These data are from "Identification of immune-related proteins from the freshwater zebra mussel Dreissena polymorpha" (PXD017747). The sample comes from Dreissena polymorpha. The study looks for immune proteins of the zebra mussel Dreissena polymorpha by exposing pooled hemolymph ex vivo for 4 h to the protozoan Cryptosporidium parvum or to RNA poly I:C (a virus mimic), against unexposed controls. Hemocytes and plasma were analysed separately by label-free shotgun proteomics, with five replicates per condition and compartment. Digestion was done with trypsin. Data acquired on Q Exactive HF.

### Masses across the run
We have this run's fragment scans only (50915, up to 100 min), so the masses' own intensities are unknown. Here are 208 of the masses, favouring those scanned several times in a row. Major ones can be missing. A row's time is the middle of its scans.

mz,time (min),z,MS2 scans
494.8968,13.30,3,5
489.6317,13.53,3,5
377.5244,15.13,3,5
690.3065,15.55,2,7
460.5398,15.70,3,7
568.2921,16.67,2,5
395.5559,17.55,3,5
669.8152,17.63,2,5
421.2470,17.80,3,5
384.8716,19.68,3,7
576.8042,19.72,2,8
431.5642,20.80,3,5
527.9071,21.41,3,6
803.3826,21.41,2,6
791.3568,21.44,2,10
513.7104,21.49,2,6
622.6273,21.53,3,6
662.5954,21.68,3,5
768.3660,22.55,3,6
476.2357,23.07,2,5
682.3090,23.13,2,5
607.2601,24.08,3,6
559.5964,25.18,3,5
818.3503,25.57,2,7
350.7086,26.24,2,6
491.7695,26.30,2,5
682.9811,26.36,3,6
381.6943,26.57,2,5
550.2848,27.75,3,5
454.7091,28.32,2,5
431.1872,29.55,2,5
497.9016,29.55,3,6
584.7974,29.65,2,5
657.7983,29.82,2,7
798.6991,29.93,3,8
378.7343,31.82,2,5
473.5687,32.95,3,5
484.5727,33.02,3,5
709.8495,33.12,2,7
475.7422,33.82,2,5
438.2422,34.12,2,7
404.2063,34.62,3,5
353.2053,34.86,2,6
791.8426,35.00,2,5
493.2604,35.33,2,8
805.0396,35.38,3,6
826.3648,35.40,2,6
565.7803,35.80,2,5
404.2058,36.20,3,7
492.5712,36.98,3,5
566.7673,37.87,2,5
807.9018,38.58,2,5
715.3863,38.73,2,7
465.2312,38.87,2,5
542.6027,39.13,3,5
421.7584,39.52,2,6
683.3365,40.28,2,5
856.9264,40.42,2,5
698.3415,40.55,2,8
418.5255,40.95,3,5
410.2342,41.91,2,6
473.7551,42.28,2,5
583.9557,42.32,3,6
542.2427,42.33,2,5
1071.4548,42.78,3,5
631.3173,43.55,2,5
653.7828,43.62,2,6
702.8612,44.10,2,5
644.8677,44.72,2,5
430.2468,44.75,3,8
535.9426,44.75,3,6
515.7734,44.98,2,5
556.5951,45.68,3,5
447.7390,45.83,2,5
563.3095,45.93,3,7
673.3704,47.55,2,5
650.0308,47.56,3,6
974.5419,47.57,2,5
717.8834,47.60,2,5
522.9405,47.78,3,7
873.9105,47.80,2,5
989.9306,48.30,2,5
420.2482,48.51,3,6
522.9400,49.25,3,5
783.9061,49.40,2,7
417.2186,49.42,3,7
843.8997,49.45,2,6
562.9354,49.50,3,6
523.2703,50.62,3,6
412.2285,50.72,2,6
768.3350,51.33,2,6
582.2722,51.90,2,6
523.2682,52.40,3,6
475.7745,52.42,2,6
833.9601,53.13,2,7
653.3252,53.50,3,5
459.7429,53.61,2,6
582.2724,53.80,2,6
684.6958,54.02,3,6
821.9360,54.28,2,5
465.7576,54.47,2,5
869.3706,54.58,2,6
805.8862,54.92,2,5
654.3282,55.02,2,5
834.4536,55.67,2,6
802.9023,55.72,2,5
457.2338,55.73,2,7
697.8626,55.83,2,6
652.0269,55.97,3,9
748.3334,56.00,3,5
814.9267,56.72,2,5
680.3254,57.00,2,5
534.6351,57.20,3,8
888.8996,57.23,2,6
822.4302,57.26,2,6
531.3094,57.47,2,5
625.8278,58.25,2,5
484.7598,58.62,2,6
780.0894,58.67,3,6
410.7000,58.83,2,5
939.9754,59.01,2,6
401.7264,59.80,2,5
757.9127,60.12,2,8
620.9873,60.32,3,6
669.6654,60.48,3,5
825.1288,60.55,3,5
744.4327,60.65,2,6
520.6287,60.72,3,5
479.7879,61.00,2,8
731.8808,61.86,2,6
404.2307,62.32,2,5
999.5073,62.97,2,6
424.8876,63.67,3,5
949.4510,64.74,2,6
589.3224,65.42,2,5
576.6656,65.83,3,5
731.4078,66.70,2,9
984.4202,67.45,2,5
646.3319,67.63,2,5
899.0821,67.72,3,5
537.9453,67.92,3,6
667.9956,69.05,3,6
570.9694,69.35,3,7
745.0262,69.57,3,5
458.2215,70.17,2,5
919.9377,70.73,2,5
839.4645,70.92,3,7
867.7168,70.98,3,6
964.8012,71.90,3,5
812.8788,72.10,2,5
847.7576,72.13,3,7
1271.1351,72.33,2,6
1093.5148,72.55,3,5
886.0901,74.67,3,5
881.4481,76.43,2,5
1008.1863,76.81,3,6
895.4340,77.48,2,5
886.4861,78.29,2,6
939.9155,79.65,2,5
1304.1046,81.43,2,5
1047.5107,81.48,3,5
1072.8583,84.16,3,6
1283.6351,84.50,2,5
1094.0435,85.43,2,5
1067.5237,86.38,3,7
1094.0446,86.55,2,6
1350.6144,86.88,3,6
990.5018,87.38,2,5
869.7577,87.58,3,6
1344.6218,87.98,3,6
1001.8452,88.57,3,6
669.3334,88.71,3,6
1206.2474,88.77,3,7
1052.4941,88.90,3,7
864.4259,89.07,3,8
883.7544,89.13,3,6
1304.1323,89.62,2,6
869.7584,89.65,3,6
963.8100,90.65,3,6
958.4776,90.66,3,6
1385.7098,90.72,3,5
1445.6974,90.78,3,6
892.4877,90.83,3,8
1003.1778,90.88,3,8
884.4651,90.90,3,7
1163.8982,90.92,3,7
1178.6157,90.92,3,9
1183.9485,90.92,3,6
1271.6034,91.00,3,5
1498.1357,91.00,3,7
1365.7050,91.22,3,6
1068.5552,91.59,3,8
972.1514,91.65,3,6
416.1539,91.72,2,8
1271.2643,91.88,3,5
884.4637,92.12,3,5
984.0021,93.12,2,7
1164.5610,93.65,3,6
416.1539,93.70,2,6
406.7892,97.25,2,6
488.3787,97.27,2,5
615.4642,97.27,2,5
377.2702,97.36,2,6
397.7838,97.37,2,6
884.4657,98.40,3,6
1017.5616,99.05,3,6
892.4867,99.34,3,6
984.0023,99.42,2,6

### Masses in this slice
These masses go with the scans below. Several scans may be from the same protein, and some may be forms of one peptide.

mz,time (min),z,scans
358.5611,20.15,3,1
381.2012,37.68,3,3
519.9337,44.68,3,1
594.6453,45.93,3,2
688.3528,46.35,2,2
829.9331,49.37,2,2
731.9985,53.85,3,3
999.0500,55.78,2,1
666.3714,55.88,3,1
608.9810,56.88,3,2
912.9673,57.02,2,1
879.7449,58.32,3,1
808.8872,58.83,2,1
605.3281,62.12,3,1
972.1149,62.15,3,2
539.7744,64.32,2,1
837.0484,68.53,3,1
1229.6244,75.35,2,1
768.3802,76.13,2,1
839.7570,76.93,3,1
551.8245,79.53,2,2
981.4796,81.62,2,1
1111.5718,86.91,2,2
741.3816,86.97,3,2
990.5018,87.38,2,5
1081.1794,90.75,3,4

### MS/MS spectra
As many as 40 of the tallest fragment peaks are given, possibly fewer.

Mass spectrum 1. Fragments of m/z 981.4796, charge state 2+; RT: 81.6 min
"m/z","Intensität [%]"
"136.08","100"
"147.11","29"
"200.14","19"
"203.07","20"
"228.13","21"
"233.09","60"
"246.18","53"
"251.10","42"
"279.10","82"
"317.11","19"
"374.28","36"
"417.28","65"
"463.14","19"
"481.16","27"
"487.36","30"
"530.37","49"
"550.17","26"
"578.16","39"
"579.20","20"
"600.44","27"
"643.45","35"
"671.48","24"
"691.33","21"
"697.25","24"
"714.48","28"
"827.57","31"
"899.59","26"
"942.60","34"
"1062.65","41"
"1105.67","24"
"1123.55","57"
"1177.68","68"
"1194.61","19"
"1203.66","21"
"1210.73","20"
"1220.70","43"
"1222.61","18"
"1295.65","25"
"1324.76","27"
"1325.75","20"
Peptide: YDSDNFDYDLALLK(carb)VK
Est. probability: 0.90
Protein: Peptidase S1 domain-containing protein (DPMN_026703, A0A9D4RDS5)
Explained peaks: 136.08 (Y immonium), 147.11 (y1), 203.07 (internal-DS), 246.18 (y2), 251.10 (a2), 279.10 (b2), 317.11 (internal-SDN), 417.28 (y3), 463.14 (b4-H2O), 481.16 (b4), 530.37 (y4), 643.45 (y5), 714.48 (y6), 827.57 (y7), 942.60 (y8), 1105.67 (y9), 1203.66 (y10-NH3), 1220.70 (y10)

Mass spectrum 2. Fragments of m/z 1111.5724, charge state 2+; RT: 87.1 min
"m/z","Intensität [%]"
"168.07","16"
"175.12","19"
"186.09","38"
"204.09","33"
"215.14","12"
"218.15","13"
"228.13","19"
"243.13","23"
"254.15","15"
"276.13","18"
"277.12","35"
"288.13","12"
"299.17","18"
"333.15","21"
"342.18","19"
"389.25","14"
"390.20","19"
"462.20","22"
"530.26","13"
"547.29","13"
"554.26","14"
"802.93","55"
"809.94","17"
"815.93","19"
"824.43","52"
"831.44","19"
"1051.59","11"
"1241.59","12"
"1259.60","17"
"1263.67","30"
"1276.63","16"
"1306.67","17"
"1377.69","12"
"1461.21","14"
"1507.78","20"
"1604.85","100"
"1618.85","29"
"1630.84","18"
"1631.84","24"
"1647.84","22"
Peptide: unassigned

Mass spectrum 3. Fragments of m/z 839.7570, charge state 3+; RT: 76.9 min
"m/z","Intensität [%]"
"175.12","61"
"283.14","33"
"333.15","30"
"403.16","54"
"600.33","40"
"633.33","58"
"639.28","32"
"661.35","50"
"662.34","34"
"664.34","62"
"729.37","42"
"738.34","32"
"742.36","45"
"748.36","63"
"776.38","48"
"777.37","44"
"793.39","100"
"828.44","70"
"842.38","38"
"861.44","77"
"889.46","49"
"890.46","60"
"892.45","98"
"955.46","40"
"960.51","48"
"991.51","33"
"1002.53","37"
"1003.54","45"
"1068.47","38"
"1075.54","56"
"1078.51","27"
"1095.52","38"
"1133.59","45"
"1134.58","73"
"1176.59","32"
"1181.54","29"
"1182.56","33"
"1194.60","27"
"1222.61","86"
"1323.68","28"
Peptide: TDWLDGK(carb)HVVFGQVVEGM(ox)DVVK
Est. probability: 0.40
Protein: Peptidyl-prolyl cis-trans isomerase (DPMN_034982, A0A9D4RLG6), if the peptide is right
Explained peaks: 333.15 (internal-FGQ), 403.16 (b3), 600.33 (y6-CH4SO), 664.34 (y6), 828.44 (y8-CH4SO), 842.38 (b7-NH3), 892.45 (y8), 991.51 (y9), 1078.51 (b9-NH3), 1095.52 (b9), 1176.59 (y11), 1194.60 (b10)

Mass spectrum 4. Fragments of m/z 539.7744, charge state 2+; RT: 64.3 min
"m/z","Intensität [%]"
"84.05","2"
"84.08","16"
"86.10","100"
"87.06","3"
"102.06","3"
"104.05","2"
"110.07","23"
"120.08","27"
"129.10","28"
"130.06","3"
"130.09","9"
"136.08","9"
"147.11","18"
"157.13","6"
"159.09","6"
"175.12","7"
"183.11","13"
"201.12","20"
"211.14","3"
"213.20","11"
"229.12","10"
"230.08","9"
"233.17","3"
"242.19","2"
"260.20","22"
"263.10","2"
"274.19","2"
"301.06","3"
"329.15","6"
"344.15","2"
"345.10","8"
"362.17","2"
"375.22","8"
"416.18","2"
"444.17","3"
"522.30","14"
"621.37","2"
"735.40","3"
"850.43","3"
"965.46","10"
Peptide: LDDNVFDIK
Est. probability: 0.99
Protein: Uncharacterized protein (DPMN_092321, A0A9D4R0W2)
Explained peaks: 84.08 (K-NH3 immonium), 86.10 (L/I immonium), 87.06 (N immonium), 120.08 (F immonium), 129.10 (y1-H2O), 130.09 (y1-NH3), 147.11 (y1), 201.12 (a2), 229.12 (b2), 230.08 (internal-DN), 242.19 (y2-H2O), 260.20 (y2), 263.10 (internal-FD), 329.15 (internal-DNV), 344.15 (b3), 345.10 (internal-DDN), 362.17 (internal-VFD), 375.22 (y3), 444.17 (internal-DDNV), 522.30 (y4), 621.37 (y5), 735.40 (y6), 850.43 (y7), 965.46 (y8)

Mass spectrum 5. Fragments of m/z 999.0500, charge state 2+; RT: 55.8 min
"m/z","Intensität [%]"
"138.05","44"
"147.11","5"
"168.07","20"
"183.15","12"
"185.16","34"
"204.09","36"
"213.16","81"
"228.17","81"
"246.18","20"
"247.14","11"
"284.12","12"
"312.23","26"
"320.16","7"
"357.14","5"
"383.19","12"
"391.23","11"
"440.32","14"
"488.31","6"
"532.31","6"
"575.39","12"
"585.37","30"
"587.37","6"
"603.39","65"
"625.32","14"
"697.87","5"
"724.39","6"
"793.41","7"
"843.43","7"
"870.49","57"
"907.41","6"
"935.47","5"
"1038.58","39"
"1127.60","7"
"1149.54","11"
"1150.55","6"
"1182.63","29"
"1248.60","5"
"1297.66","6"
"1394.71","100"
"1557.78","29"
Peptide: VIVKYPDGSPAPGEVIEVK
Est. probability: 0.75
Explained peaks: 147.11 (y1), 185.16 (a2), 213.16 (b2), 228.17 (y2-H2O), 246.18 (y2), 284.12 (internal-PGE), 312.23 (b3), 357.14 (internal-PDGS), 383.19 (internal-PGEV), 391.23 (internal-VKY), 440.32 (b4), 488.31 (y4), 575.39 (a5), 585.37 (b5-H2O), 587.37 (y5), 603.39 (b5), 625.32 (internal-PGEVIE), 697.87 (y14 2+), 843.43 (y16 2+), 870.49 (y8), 1038.58 (y10), 1127.60 (b11), 1182.63 (y12), 1297.66 (y13), 1394.71 (y14), 1557.78 (y15)

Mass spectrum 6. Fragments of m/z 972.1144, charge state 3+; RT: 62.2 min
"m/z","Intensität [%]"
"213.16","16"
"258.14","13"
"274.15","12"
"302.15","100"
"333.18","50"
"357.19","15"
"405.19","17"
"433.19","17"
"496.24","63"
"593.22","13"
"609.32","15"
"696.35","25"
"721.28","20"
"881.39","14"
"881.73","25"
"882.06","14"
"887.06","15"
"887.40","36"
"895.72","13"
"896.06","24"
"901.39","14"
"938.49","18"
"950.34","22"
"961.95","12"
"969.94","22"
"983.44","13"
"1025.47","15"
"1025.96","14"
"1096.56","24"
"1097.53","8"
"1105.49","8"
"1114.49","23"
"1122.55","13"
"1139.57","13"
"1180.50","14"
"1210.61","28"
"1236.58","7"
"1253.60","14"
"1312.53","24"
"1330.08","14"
Peptide: unknown

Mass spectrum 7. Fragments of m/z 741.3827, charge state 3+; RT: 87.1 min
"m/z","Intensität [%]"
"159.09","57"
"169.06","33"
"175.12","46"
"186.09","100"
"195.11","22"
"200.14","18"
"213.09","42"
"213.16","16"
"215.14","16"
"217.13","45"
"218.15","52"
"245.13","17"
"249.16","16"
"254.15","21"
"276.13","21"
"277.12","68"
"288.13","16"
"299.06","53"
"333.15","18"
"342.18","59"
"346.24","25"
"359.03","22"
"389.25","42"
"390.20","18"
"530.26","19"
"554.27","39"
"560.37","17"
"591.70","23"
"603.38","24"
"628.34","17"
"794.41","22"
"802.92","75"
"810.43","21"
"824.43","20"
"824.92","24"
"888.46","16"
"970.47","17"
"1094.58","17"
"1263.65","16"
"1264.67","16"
Peptide: not identified

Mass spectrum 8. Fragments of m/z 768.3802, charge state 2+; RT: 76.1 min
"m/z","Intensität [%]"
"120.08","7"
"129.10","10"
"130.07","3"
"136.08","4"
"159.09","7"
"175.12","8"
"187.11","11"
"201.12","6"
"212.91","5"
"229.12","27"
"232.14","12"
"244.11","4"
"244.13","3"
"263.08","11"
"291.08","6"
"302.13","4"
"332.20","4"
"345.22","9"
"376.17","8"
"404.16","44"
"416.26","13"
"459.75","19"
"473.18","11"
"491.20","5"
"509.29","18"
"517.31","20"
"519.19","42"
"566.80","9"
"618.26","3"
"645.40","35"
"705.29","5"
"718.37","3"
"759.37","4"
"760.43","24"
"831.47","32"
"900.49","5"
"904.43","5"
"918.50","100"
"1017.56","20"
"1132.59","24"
Peptide: C(pyrocam)FLDVSADKTALGR
Est. probability: 0.75
Protein: Peptidyl-prolyl cis-trans isomerase (DPMN_034982, A0A9D4RLG6), if the peptide is right
Explained peaks: 120.08 (F immonium), 175.12 (y1), 187.11 (internal-VS), 201.12 (internal-LD-CO), 229.12 (internal-LD), 232.14 (y2), 244.13 (internal-DK), 263.08 (a2), 291.08 (b2), 302.13 (internal-DVS), 345.22 (y3), 376.17 (a3), 404.16 (b3), 416.26 (y4), 459.75 (y9 2+), 491.20 (a4), 509.29 (y10 2+), 517.31 (y5), 519.19 (b4), 566.80 (y11 2+), 618.26 (b5), 645.40 (y6), 705.29 (b6), 759.37 (parent-H2O 2+), 760.43 (y7), 831.47 (y8), 900.49 (y9-H2O), 918.50 (y9), 1017.56 (y10), 1132.59 (y11)

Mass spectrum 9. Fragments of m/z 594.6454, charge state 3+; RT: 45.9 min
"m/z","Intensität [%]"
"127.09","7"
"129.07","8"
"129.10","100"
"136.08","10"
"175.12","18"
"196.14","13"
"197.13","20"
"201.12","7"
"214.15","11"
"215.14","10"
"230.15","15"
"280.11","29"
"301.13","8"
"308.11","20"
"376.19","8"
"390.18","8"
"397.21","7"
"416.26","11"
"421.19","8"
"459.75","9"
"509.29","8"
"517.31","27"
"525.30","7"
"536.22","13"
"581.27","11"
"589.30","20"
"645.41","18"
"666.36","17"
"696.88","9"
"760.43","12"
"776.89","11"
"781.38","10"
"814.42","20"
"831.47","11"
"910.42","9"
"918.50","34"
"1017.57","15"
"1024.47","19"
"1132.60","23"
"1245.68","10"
Peptide: TKC(cam)FLDVSADKTALGR
Est. probability: 0.99
Protein: Peptidyl-prolyl cis-trans isomerase (DPMN_034982, A0A9D4RLG6)
Explained peaks: 175.12 (y1), 230.15 (b2), 376.19 (internal-FLD), 390.18 (b3), 416.26 (y4), 421.19 (internal-C(cam)FL), 459.75 (y9 2+), 509.29 (y10 2+), 517.31 (y5), 536.22 (internal-C(cam)FLD), 645.41 (y6), 696.88 (y13 2+), 760.43 (y7), 776.89 (y14 2+), 831.47 (y8), 918.50 (y9), 1017.57 (y10), 1132.60 (y11), 1245.68 (y12)

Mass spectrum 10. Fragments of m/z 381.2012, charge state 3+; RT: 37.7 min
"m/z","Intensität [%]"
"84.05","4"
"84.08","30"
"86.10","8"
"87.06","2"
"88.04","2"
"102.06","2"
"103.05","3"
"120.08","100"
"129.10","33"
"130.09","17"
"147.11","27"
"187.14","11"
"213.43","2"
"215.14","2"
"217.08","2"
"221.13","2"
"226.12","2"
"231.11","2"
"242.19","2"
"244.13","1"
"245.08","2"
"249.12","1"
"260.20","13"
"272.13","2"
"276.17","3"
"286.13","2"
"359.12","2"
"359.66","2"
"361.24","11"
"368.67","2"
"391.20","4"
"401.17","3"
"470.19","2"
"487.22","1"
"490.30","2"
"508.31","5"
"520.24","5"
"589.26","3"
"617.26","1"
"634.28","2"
Peptide: FKDENFTLK
Est. probability: 0.99
Protein: Peptidyl-prolyl cis-trans isomerase (DPMN_034982, A0A9D4RLG6)
Explained peaks: 84.05 (E-H2O immonium), 84.08 (K-NH3 immonium), 86.10 (L/I immonium), 87.06 (N immonium), 88.04 (D immonium), 102.06 (E immonium), 120.08 (F immonium), 129.10 (y1-H2O), 130.09 (y1-NH3), 147.11 (y1), 187.14 (internal-TL-CO), 215.14 (internal-TL), 217.08 (internal-DE-CO), 221.13 (internal-FT-CO), 231.11 (internal-FT-H2O), 242.19 (y2-H2O), 244.13 (internal-KD), 245.08 (internal-DE), 249.12 (internal-FT), 260.20 (y2), 276.17 (b2), 359.12 (internal-DEN), 361.24 (y3), 391.20 (b3), 487.22 (internal-KDEN), 490.30 (y4-H2O), 508.31 (y4), 520.24 (b4), 617.26 (b5-NH3), 634.28 (b5)

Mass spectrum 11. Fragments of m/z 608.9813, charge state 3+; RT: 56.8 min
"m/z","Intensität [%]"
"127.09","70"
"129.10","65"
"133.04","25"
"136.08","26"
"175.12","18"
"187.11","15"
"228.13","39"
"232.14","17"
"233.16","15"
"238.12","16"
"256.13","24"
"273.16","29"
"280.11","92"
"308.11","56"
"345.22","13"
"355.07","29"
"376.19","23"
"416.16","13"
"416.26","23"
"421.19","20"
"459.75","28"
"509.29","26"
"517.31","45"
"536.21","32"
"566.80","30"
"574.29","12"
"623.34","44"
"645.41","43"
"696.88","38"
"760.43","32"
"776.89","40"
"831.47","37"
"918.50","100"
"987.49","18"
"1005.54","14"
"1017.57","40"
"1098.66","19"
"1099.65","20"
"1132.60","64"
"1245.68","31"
Against scan 9, this peptide measures about 43.01 Da heavier. The peaks in common include scan 9's y9, y9 2+, y10, y10 2+, y11, y12, y13 2+ and y14 2+. Shifted by that mass: that scan's b2 to 273.16.
Peptide: TK(carb)C(cam)FLDVSADKTALGR
Est. probability: 0.90
Protein: Peptidyl-prolyl cis-trans isomerase (DPMN_034982, A0A9D4RLG6)
Explained peaks: 133.04 (C(cam) immonium), 175.12 (y1), 187.11 (internal-VS), 232.14 (y2), 256.13 (b2-NH3), 273.16 (b2), 280.11 (internal-C(cam)F-CO), 308.11 (internal-C(cam)F), 345.22 (y3), 376.19 (internal-FLD), 416.16 (b3-NH3), 416.26 (y4), 421.19 (internal-C(cam)FL), 459.75 (y9 2+), 509.29 (y10 2+), 517.31 (y5), 536.21 (internal-C(cam)FLD), 566.80 (y11 2+), 623.34 (y12 2+), 645.41 (y6), 696.88 (y13 2+), 760.43 (y7), 776.89 (y14 2+), 831.47 (y8), 918.50 (y9), 1017.57 (y10), 1132.60 (y11), 1245.68 (y12)

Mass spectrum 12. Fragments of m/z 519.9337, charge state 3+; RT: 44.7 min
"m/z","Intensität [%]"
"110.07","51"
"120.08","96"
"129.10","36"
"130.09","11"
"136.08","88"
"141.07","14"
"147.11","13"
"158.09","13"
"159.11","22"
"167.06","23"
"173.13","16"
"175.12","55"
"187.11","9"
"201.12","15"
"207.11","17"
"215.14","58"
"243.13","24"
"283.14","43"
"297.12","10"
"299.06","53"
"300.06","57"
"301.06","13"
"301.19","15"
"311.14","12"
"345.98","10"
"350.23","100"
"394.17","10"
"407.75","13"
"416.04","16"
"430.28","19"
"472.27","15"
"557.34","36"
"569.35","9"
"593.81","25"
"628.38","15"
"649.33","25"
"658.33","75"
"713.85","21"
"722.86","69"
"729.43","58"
Peptide: IEENEEDLRAALR
Est. probability: 0.99
Protein: Fibrinogen C-terminal domain-containing protein (DPMN_149547, A0A9D4FBU7)
Explained peaks: 158.09 (y1-NH3), 175.12 (y1), 215.14 (a2), 243.13 (b2), 350.23 (y6 2+), 407.75 (y7 2+), 430.28 (y4), 472.27 (y8 2+), 569.35 (y5-NH3), 593.81 (y10 2+), 649.33 (y11-H2O 2+), 658.33 (y11 2+), 713.85 (y12-H2O 2+), 722.86 (y12 2+)

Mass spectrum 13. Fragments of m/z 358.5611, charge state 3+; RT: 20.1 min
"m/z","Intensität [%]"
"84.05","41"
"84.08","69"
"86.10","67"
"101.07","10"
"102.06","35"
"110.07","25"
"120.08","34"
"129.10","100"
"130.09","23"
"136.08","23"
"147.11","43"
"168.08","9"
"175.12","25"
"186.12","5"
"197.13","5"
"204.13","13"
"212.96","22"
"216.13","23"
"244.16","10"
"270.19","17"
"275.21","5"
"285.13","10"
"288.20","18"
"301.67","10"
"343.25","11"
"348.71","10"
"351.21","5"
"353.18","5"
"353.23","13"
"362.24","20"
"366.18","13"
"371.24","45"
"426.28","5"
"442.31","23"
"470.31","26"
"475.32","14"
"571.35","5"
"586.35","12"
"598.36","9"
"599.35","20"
Peptide: RLTVELSKK
Est. probability: 0.99
Protein: glutamate dehydrogenase [NAD(P)(+)] (DPMN_024306, A0A9D4LPJ0)
Explained peaks: 84.05 (E-H2O immonium), 84.08 (K-NH3 immonium), 86.10 (L/I immonium), 102.06 (E immonium), 129.10 (y1-H2O), 130.09 (y1-NH3), 147.11 (y1), 186.12 (b3 2+), 270.19 (b2), 275.21 (y2), 343.25 (a3), 353.23 (b3-H2O), 362.24 (y3), 371.24 (b3), 442.31 (a4), 470.31 (b4), 475.32 (y4), 571.35 (a5), 586.35 (y5-H2O), 599.35 (b5)

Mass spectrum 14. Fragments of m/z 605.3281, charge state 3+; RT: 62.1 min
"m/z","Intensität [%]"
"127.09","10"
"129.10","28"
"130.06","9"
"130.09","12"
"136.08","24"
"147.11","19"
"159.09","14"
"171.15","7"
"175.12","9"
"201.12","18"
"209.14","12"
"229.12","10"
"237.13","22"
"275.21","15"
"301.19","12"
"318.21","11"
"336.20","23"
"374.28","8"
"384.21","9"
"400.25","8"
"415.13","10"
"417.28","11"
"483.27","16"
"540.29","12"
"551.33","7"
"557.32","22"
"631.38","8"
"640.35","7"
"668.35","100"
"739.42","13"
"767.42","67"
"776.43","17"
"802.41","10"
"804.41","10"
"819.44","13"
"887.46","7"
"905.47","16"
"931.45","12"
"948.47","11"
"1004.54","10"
Peptide: HVVFGQVVEGMDVVK(carb)K
Est. probability: 0.90
Protein: Peptidyl-prolyl cis-trans isomerase (DPMN_034982, A0A9D4RLG6)
Explained peaks: 129.10 (y1-H2O), 130.09 (y1-NH3), 147.11 (y1), 201.12 (internal-VE-CO), 209.14 (a2), 229.12 (internal-VE), 237.13 (b2), 301.19 (y2-NH3), 318.21 (y2), 336.20 (b3), 384.21 (b7 2+), 400.25 (y3-NH3), 417.28 (y3), 483.27 (b4), 540.29 (b5), 631.38 (y5), 640.35 (a6), 668.35 (b6), 739.42 (a7), 767.42 (b7), 802.41 (y7-NH3), 819.44 (y7), 931.45 (y8-NH3), 948.47 (y8)

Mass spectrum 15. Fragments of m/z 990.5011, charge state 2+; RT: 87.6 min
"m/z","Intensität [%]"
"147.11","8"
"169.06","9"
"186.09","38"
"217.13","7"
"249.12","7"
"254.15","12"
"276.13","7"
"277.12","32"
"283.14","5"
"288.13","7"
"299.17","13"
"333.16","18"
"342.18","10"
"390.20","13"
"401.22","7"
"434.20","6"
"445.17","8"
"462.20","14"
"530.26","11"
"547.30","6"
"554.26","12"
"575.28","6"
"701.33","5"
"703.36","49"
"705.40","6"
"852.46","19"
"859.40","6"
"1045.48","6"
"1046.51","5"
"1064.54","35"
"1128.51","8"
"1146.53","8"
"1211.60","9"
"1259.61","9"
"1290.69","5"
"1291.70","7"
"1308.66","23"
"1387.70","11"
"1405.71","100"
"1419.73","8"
Peptide: GQFEIPPFPDFGTWTIK
Est. probability: 0.50
Close rivals: GQFELPPFPDFGTWTIK (confidence 0.50)
Protein: Macroglobulin domain-containing protein (DPMN_187125, A0A9D4DNF5)
Explained peaks, assuming the first: 147.11 (y1), 169.06 (b2-NH3), 186.09 (b2), 249.12 (internal-FE-CO), 276.13 (internal-QF), 277.12 (internal-FE), 288.13 (internal-TW), 333.16 (b3), 342.18 (internal-PPF), 390.20 (internal-FEI), 401.22 (internal-WTI), 434.20 (a4), 445.17 (b4-NH3), 462.20 (b4), 554.26 (internal-PPFPD), 575.28 (b5), 701.33 (internal-PPFPDF), 703.36 (y12 2+), 705.40 (y6), 852.46 (y7), 1064.54 (y9), 1211.60 (y10), 1308.66 (y11), 1387.70 (y12-H2O), 1405.71 (y12)

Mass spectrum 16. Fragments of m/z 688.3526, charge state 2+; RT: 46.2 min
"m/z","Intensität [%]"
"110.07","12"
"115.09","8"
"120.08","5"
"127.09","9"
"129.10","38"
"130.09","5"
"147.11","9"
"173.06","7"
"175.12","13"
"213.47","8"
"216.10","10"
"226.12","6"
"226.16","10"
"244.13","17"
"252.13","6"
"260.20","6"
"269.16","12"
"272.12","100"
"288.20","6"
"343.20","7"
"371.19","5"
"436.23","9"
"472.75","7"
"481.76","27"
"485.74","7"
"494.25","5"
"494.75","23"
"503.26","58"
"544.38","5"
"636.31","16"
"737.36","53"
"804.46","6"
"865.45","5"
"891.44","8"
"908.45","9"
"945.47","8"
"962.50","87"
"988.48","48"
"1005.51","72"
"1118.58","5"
Peptide: GDVVPK(carb)TAENFR
Est. probability: 0.90
Protein: Peptidyl-prolyl cis-trans isomerase (DPMN_034982, A0A9D4RLG6)
Explained peaks: 120.08 (F immonium), 173.06 (b2), 175.12 (y1), 244.13 (a3), 269.16 (internal-PK(carb)), 272.12 (b3), 343.20 (a4), 371.19 (b4), 436.23 (y3), 494.25 (y8-H2O 2+), 494.75 (y8-NH3 2+), 503.26 (y8 2+), 636.31 (y5), 737.36 (y6), 891.44 (y7-NH3), 908.45 (y7), 988.48 (y8-NH3), 1005.51 (y8)

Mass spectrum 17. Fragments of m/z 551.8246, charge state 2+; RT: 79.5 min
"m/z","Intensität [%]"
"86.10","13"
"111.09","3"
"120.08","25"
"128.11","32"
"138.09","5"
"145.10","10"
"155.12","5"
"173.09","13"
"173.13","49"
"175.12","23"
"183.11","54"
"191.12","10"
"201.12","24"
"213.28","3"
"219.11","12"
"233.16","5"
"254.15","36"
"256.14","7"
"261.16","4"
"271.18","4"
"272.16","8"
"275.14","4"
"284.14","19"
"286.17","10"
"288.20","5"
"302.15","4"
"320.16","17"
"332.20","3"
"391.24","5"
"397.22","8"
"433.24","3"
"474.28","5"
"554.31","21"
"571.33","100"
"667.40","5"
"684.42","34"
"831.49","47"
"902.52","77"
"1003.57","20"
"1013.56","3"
Peptide: VTAFLPWIR
Est. probability: 0.99
Protein: Peptidase S1 domain-containing protein (DPMN_026703, A0A9D4RDS5)
Explained peaks: 86.10 (L/I immonium), 120.08 (F immonium), 145.10 (internal-TA-CO), 173.09 (internal-TA), 173.13 (a2), 175.12 (y1), 183.11 (b2-H2O), 191.12 (internal-AF-CO), 201.12 (b2), 219.11 (internal-AF), 233.16 (internal-FL-CO), 254.15 (b3-H2O), 256.14 (internal-PW-CO), 261.16 (internal-FL), 271.18 (y2-NH3), 272.16 (b3), 284.14 (internal-PW), 286.17 (y4 2+), 288.20 (y2), 302.15 (internal-TAF-H2O), 320.16 (internal-TAF), 332.20 (internal-AFL), 397.22 (internal-LPW), 433.24 (internal-TAFL), 474.28 (y3), 554.31 (y4-NH3), 571.33 (y4), 667.40 (y5-NH3), 684.42 (y5), 831.49 (y6), 902.52 (y7), 1003.57 (y8)

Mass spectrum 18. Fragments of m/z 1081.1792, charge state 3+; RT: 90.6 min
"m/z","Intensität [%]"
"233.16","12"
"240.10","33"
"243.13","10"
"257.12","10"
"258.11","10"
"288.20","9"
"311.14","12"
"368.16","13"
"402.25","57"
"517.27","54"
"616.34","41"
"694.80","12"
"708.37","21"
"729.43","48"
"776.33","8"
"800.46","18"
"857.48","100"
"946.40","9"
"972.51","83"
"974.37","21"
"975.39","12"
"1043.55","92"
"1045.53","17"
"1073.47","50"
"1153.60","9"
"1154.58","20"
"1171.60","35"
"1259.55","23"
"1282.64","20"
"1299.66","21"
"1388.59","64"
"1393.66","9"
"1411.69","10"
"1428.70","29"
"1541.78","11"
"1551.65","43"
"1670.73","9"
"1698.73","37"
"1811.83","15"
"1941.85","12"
Peptide: not identified
A peptide near this m/z would explain some peaks: DGVTWYDHVWEYFIEQQADGALVDNLR (3+, m/z 1080.51): 288.20 (y2), 402.25 (y3), 517.27 (y4), 616.34 (y5), 729.43 (y6), 800.46 (y7), 857.48 (y8), 972.51 (y9), 1043.55 (y10), 1073.47 (b9), 1171.60 (y11), 1259.55 (b10), 1299.66 (y12), 1388.59 (b11), 1428.70 (y13), 1551.65 (b12), 1698.73 (b13)

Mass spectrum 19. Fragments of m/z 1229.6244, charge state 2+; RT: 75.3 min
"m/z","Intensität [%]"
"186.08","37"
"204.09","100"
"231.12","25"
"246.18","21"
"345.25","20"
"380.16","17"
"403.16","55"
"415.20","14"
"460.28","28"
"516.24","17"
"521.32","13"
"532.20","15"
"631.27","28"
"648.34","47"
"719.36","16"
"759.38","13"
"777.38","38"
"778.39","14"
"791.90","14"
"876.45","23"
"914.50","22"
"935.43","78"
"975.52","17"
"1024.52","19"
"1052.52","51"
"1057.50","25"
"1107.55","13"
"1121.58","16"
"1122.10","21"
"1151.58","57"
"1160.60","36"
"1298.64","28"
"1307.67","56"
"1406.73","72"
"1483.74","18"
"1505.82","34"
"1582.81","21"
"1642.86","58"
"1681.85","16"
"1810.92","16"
Peptide: TDWLDGKHVVFGQVVEGMDVVK
Est. probability: 0.99
Protein: Peptidyl-prolyl cis-trans isomerase (DPMN_034982, A0A9D4RLG6)
Explained peaks: 246.18 (y2), 345.25 (y3), 403.16 (b3), 415.20 (internal-DWL), 460.28 (y4), 516.24 (b4), 631.27 (b5), 648.34 (y6), 759.38 (y7-H2O), 777.38 (y7), 791.90 (b14 2+), 876.45 (y8), 914.50 (y17 2+), 935.43 (b8-H2O), 975.52 (y9), 1024.52 (a9), 1052.52 (b9), 1057.50 (b19 2+), 1121.58 (y20 2+), 1151.58 (b10), 1160.60 (y11), 1298.64 (b11), 1307.67 (y12), 1406.73 (y13), 1483.74 (b13), 1505.82 (y14), 1582.81 (b14), 1642.86 (y15), 1681.85 (b15), 1810.92 (b16)

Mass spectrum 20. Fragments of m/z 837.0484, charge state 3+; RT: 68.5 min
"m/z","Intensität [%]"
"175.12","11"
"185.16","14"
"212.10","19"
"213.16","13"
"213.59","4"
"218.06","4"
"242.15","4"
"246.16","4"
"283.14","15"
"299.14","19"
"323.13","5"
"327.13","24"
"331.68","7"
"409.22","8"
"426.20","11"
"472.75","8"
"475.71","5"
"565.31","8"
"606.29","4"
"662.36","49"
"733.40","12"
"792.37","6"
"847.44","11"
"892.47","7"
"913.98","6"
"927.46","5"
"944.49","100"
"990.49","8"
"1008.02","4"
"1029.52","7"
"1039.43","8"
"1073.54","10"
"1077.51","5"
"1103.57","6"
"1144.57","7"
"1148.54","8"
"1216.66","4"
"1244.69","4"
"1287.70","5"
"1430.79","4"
Peptide: YYVMGATSFGAGC(cam)AEPNAPGVYAR
Est. probability: 0.99
Protein: Peptidase S1 domain-containing protein (DPMN_026703, A0A9D4RDS5)
Explained peaks: 175.12 (y1), 212.10 (internal-PN), 218.06 (internal-GC(cam)), 246.16 (y2), 283.14 (internal-PNA), 299.14 (a2), 327.13 (b2), 331.68 (y6 2+), 409.22 (y3), 426.20 (b3), 472.75 (y9 2+), 565.31 (y5), 662.36 (y6), 733.40 (y7), 847.44 (y8), 944.49 (y9), 1073.54 (y10), 1144.57 (y11)

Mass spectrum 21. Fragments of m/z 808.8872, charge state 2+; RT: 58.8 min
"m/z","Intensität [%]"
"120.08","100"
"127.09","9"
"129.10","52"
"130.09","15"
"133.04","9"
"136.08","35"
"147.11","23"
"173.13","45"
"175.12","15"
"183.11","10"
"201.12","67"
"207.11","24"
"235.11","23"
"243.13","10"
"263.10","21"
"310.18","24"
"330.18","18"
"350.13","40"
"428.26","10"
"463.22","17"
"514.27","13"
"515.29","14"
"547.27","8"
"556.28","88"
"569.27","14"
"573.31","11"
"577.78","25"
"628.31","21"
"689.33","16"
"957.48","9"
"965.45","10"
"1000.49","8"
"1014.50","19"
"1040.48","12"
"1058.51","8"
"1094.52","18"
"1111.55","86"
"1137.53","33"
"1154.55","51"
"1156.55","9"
Peptide: ISFDPGSNK(carb)NGFYK
Est. probability: 0.80
Protein: Macroglobulin domain-containing protein (DPMN_187125, A0A9D4DNF5), if the peptide is right
Explained peaks: 120.08 (F immonium), 129.10 (y1-H2O), 130.09 (y1-NH3), 136.08 (Y immonium), 147.11 (y1), 173.13 (a2), 183.11 (b2-H2O), 201.12 (b2), 207.11 (internal-SF-CO), 235.11 (internal-SF), 263.10 (internal-FD), 310.18 (y2), 330.18 (b3-H2O), 350.13 (internal-SFD), 463.22 (b4), 514.27 (y4), 569.27 (y10-NH3 2+), 577.78 (y10 2+), 628.31 (y5), 1000.49 (y8), 1040.48 (y9-NH3), 1137.53 (y10-NH3), 1154.55 (y10)

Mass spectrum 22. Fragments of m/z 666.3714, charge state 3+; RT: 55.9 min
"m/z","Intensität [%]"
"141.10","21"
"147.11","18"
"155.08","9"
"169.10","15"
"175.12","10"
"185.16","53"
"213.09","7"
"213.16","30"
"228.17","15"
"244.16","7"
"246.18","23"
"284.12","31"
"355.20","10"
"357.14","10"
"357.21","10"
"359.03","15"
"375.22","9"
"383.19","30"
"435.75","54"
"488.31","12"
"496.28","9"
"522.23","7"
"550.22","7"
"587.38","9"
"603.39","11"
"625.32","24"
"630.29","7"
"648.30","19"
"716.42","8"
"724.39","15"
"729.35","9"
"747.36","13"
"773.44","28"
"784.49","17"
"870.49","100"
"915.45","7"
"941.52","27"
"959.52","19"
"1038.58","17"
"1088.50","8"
Peptide: VIVKYPDGSPAPGEVIEVK
Est. probability: 0.75
Explained peaks: 141.10 (internal-PA-CO), 147.11 (y1), 155.08 (internal-PG), 169.10 (internal-PA), 185.16 (a2), 213.09 (internal-PD), 213.16 (b2), 228.17 (y2-H2O), 246.18 (y2), 284.12 (internal-PGE), 357.14 (internal-PDGS), 357.21 (y3-H2O), 375.22 (y3), 383.19 (internal-PGEV), 435.75 (y8 2+), 488.31 (y4), 496.28 (internal-PGEVI), 587.38 (y5), 603.39 (b5), 625.32 (internal-PGEVIE), 716.42 (y6), 773.44 (y7), 870.49 (y8), 959.52 (b9), 1038.58 (y10)

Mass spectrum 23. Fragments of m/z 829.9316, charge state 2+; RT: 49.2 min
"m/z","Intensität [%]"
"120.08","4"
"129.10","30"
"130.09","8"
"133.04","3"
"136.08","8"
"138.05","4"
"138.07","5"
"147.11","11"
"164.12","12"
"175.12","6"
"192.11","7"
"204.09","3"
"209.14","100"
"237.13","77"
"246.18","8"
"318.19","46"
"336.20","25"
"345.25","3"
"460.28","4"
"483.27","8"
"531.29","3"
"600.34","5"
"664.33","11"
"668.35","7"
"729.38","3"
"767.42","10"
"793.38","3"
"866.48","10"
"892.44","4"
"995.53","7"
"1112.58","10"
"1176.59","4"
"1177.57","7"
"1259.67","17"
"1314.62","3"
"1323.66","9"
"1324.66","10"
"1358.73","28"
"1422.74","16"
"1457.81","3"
Relative to scan 19, the neutral mass is about 799.39 Da lighter. Shared peaks include that scan's y2, y3 and y4.
Peptide: HVVFGQVVEGM(ox)DVVK
Est. probability: 0.99
Protein: Peptidyl-prolyl cis-trans isomerase (DPMN_034982, A0A9D4RLG6)
Explained peaks: 120.08 (F immonium), 129.10 (y1-H2O), 130.09 (y1-NH3), 147.11 (y1), 209.14 (a2), 237.13 (b2), 246.18 (y2), 318.19 (b3-H2O), 336.20 (b3), 345.25 (y3), 460.28 (y4), 483.27 (b4), 600.34 (y6-CH4SO), 664.33 (y6), 668.35 (b6), 729.38 (y7-CH4SO), 767.42 (b7), 793.38 (y7), 866.48 (b8), 892.44 (y8), 995.53 (b9), 1176.59 (y11), 1259.67 (y12-CH4SO), 1314.62 (b12), 1323.66 (y12), 1324.66 (y12 13C), 1358.73 (y13-CH4SO), 1422.74 (y13)

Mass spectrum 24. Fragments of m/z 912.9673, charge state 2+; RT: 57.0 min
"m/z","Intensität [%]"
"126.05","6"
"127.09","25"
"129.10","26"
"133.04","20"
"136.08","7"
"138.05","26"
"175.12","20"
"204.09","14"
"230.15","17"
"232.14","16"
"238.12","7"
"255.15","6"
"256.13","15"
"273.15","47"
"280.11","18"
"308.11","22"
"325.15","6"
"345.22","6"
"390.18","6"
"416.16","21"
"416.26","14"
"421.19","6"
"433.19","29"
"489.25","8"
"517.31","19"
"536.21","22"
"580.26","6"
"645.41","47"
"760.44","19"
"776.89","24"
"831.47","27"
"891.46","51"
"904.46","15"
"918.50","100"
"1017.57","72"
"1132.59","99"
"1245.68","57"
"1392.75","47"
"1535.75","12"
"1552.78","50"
Same neutral mass as scan 11, at another charge and at about the same time. The peaks in common include that scan's y6, y7, y8, y9, y10, y11, y12 and y14 2+.
Peptide: TK(carb)C(cam)FLDVSADKTALGR
Est. probability: 0.75
Close rivals: (carb)-TKC(cam)FLDVSADKTALGR (confidence 0.15)
Protein: Peptidyl-prolyl cis-trans isomerase (DPMN_034982, A0A9D4RLG6)
Explained peaks, assuming the first: 133.04 (C(cam) immonium), 175.12 (y1), 230.15 (internal-KT), 232.14 (y2), 255.15 (b2-H2O), 256.13 (b2-NH3), 273.15 (b2), 280.11 (internal-C(cam)F-CO), 308.11 (internal-C(cam)F), 345.22 (y3), 416.16 (b3-NH3), 416.26 (y4), 421.19 (internal-C(cam)FL), 433.19 (b3), 517.31 (y5), 536.21 (internal-C(cam)FLD), 580.26 (b4), 645.41 (y6), 760.44 (y7), 776.89 (y14 2+), 831.47 (y8), 904.46 (parent-NH3 2+), 918.50 (y9), 1017.57 (y10), 1132.59 (y11), 1245.68 (y12), 1392.75 (y13), 1535.75 (y14-NH3), 1552.78 (y14)

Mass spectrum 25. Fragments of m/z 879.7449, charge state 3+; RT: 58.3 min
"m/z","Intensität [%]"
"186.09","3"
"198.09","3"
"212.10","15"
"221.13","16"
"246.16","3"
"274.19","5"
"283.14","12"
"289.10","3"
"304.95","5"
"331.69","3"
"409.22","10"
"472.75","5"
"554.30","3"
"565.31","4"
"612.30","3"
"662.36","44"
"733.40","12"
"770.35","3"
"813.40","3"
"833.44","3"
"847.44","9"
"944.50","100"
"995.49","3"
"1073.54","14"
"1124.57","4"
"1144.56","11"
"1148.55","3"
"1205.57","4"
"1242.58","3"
Against scan 20, the neutral mass is about 128.09 Da heavier. Shared peaks include scan 20's y6, y6 2+, y7, y8, y9, y9 2+, y10 and y11. Moved by the same mass: scan 20's b3 to 554.30 (b4 here).
Peptide: KYYVMGATSFGAGC(cam)AEPNAPGVYAR
Est. probability: 0.99
Protein: Peptidase S1 domain-containing protein (DPMN_026703, A0A9D4RDS5)
Explained peaks: 186.09 (internal-NA), 212.10 (internal-PN), 246.16 (y2), 283.14 (internal-PNA), 289.10 (internal-AGC(cam)), 331.69 (y6 2+), 409.22 (y3), 472.75 (y9 2+), 554.30 (b4), 565.31 (y5), 662.36 (y6), 733.40 (y7), 813.40 (b7), 847.44 (y8), 944.50 (y9), 1073.54 (y10), 1144.56 (y11), 1148.55 (b10), 1205.57 (b11)

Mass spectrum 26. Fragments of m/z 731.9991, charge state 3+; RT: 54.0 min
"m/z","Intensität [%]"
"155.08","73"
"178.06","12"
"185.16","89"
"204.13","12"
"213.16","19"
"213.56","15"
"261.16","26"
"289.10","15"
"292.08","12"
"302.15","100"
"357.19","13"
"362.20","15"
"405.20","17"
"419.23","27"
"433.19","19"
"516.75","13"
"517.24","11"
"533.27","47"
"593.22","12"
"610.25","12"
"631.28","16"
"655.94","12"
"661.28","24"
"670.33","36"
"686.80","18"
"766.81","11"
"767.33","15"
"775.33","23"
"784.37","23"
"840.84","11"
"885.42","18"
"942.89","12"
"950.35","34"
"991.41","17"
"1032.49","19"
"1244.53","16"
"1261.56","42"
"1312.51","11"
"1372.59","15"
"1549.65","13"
Peptide: VIPGFMC(cam)QGGDFTNHNGTGGK
Est. probability: 0.99
Protein: Peptidyl-prolyl cis-trans isomerase (DPMN_034982, A0A9D4RLG6)
Explained peaks: 155.08 (internal-PG), 185.16 (a2), 204.13 (y2), 213.16 (b2), 261.16 (y3), 289.10 (internal-C(cam)Q), 302.15 (internal-PGF), 362.20 (y4), 419.23 (y5), 433.19 (internal-PGFM), 516.75 (y10 2+), 533.27 (y6), 593.22 (internal-PGFMC(cam)), 631.28 (y13 2+), 661.28 (y19 3+), 670.33 (y7), 686.80 (y14-NH3 2+), 766.81 (y15-NH3 2+), 775.33 (y15 2+), 784.37 (y8), 840.84 (y16 2+), 885.42 (y9), 942.89 (y18 2+), 991.41 (y19 2+), 1032.49 (y10), 1244.53 (y13-NH3), 1261.56 (y13), 1372.59 (y14-NH3), 1549.65 (y15)

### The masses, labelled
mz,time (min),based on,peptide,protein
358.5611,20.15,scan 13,RLTVELSKK,glutamate dehydrogenase [NAD(P)(+)] (A0A9D4LPJ0)
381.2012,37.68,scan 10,FKDENFTLK,Peptidyl-prolyl cis-trans isomerase (A0A9D4RLG6)
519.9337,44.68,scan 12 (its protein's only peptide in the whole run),IEENEEDLRAALR,Fibrinogen C-terminal domain-containing protein (A0A9D4FBU7) (rests on one peptide)
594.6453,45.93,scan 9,TKC(cam)FLDVSADKTALGR,Peptidyl-prolyl cis-trans isomerase (A0A9D4RLG6)
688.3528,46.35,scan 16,GDVVPK(carb)TAENFR,Peptidyl-prolyl cis-trans isomerase (A0A9D4RLG6)
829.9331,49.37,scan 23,HVVFGQVVEGM(ox)DVVK,Peptidyl-prolyl cis-trans isomerase (A0A9D4RLG6)
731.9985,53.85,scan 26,VIPGFMC(cam)QGGDFTNHNGTGGK,Peptidyl-prolyl cis-trans isomerase (A0A9D4RLG6)
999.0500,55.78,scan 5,VIVKYPDGSPAPGEVIEVK (uncertain),-
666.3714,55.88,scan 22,VIVKYPDGSPAPGEVIEVK (uncertain),-
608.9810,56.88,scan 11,TK(carb)C(cam)FLDVSADKTALGR,Peptidyl-prolyl cis-trans isomerase (A0A9D4RLG6)
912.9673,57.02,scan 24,TK(carb)C(cam)FLDVSADKTALGR (site uncertain),Peptidyl-prolyl cis-trans isomerase (A0A9D4RLG6)
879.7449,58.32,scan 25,KYYVMGATSFGAGC(cam)AEPNAPGVYAR,Peptidase S1 domain-containing protein (A0A9D4RDS5)
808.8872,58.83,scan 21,ISFDPGSNK(carb)NGFYK (uncertain),"Macroglobulin domain-containing protein (A0A9D4DNF5), if the peptide is right"
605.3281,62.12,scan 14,HVVFGQVVEGMDVVK(carb)K,Peptidyl-prolyl cis-trans isomerase (A0A9D4RLG6)
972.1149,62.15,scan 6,no label,-
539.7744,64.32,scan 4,LDDNVFDIK,Uncharacterized protein (A0A9D4R0W2)
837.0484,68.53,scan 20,YYVMGATSFGAGC(cam)AEPNAPGVYAR,Peptidase S1 domain-containing protein (A0A9D4RDS5)
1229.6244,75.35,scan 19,TDWLDGKHVVFGQVVEGMDVVK,Peptidyl-prolyl cis-trans isomerase (A0A9D4RLG6)
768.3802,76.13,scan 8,C(pyrocam)FLDVSADKTALGR (uncertain),"Peptidyl-prolyl cis-trans isomerase (A0A9D4RLG6), if the peptide is right"
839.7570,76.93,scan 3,TDWLDGK(carb)HVVFGQVVEGM(ox)DVVK (only a guess),"Peptidyl-prolyl cis-trans isomerase (A0A9D4RLG6), if the peptide is right"
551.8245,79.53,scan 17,VTAFLPWIR,Peptidase S1 domain-containing protein (A0A9D4RDS5)
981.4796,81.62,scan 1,YDSDNFDYDLALLK(carb)VK,Peptidase S1 domain-containing protein (A0A9D4RDS5)
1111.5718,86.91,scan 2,no label,-
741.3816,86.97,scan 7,no label,-
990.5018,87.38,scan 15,GQFEIPPFPDFGTWTIK (I or L uncertain),Macroglobulin domain-containing protein (A0A9D4DNF5)
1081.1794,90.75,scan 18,no label,-

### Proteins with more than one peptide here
- Scans 1, 17, 20 and 25: 4 peptides of Peptidase S1 domain-containing protein (DPMN_026703, A0A9D4RDS5). These scans cover residues 76-91 and 190-223 of its 230 residues.
- Scans 9, 10, 11, 14, 16, 19, 23, 24 and 26: 7 peptides of Peptidyl-prolyl cis-trans isomerase (DPMN_034982, A0A9D4RLG6). These scans cover residues 4-19, 26-37, 56-76, 83-91 and 119-141 of its 164 residues. Scans 3 and 8 may belong here too.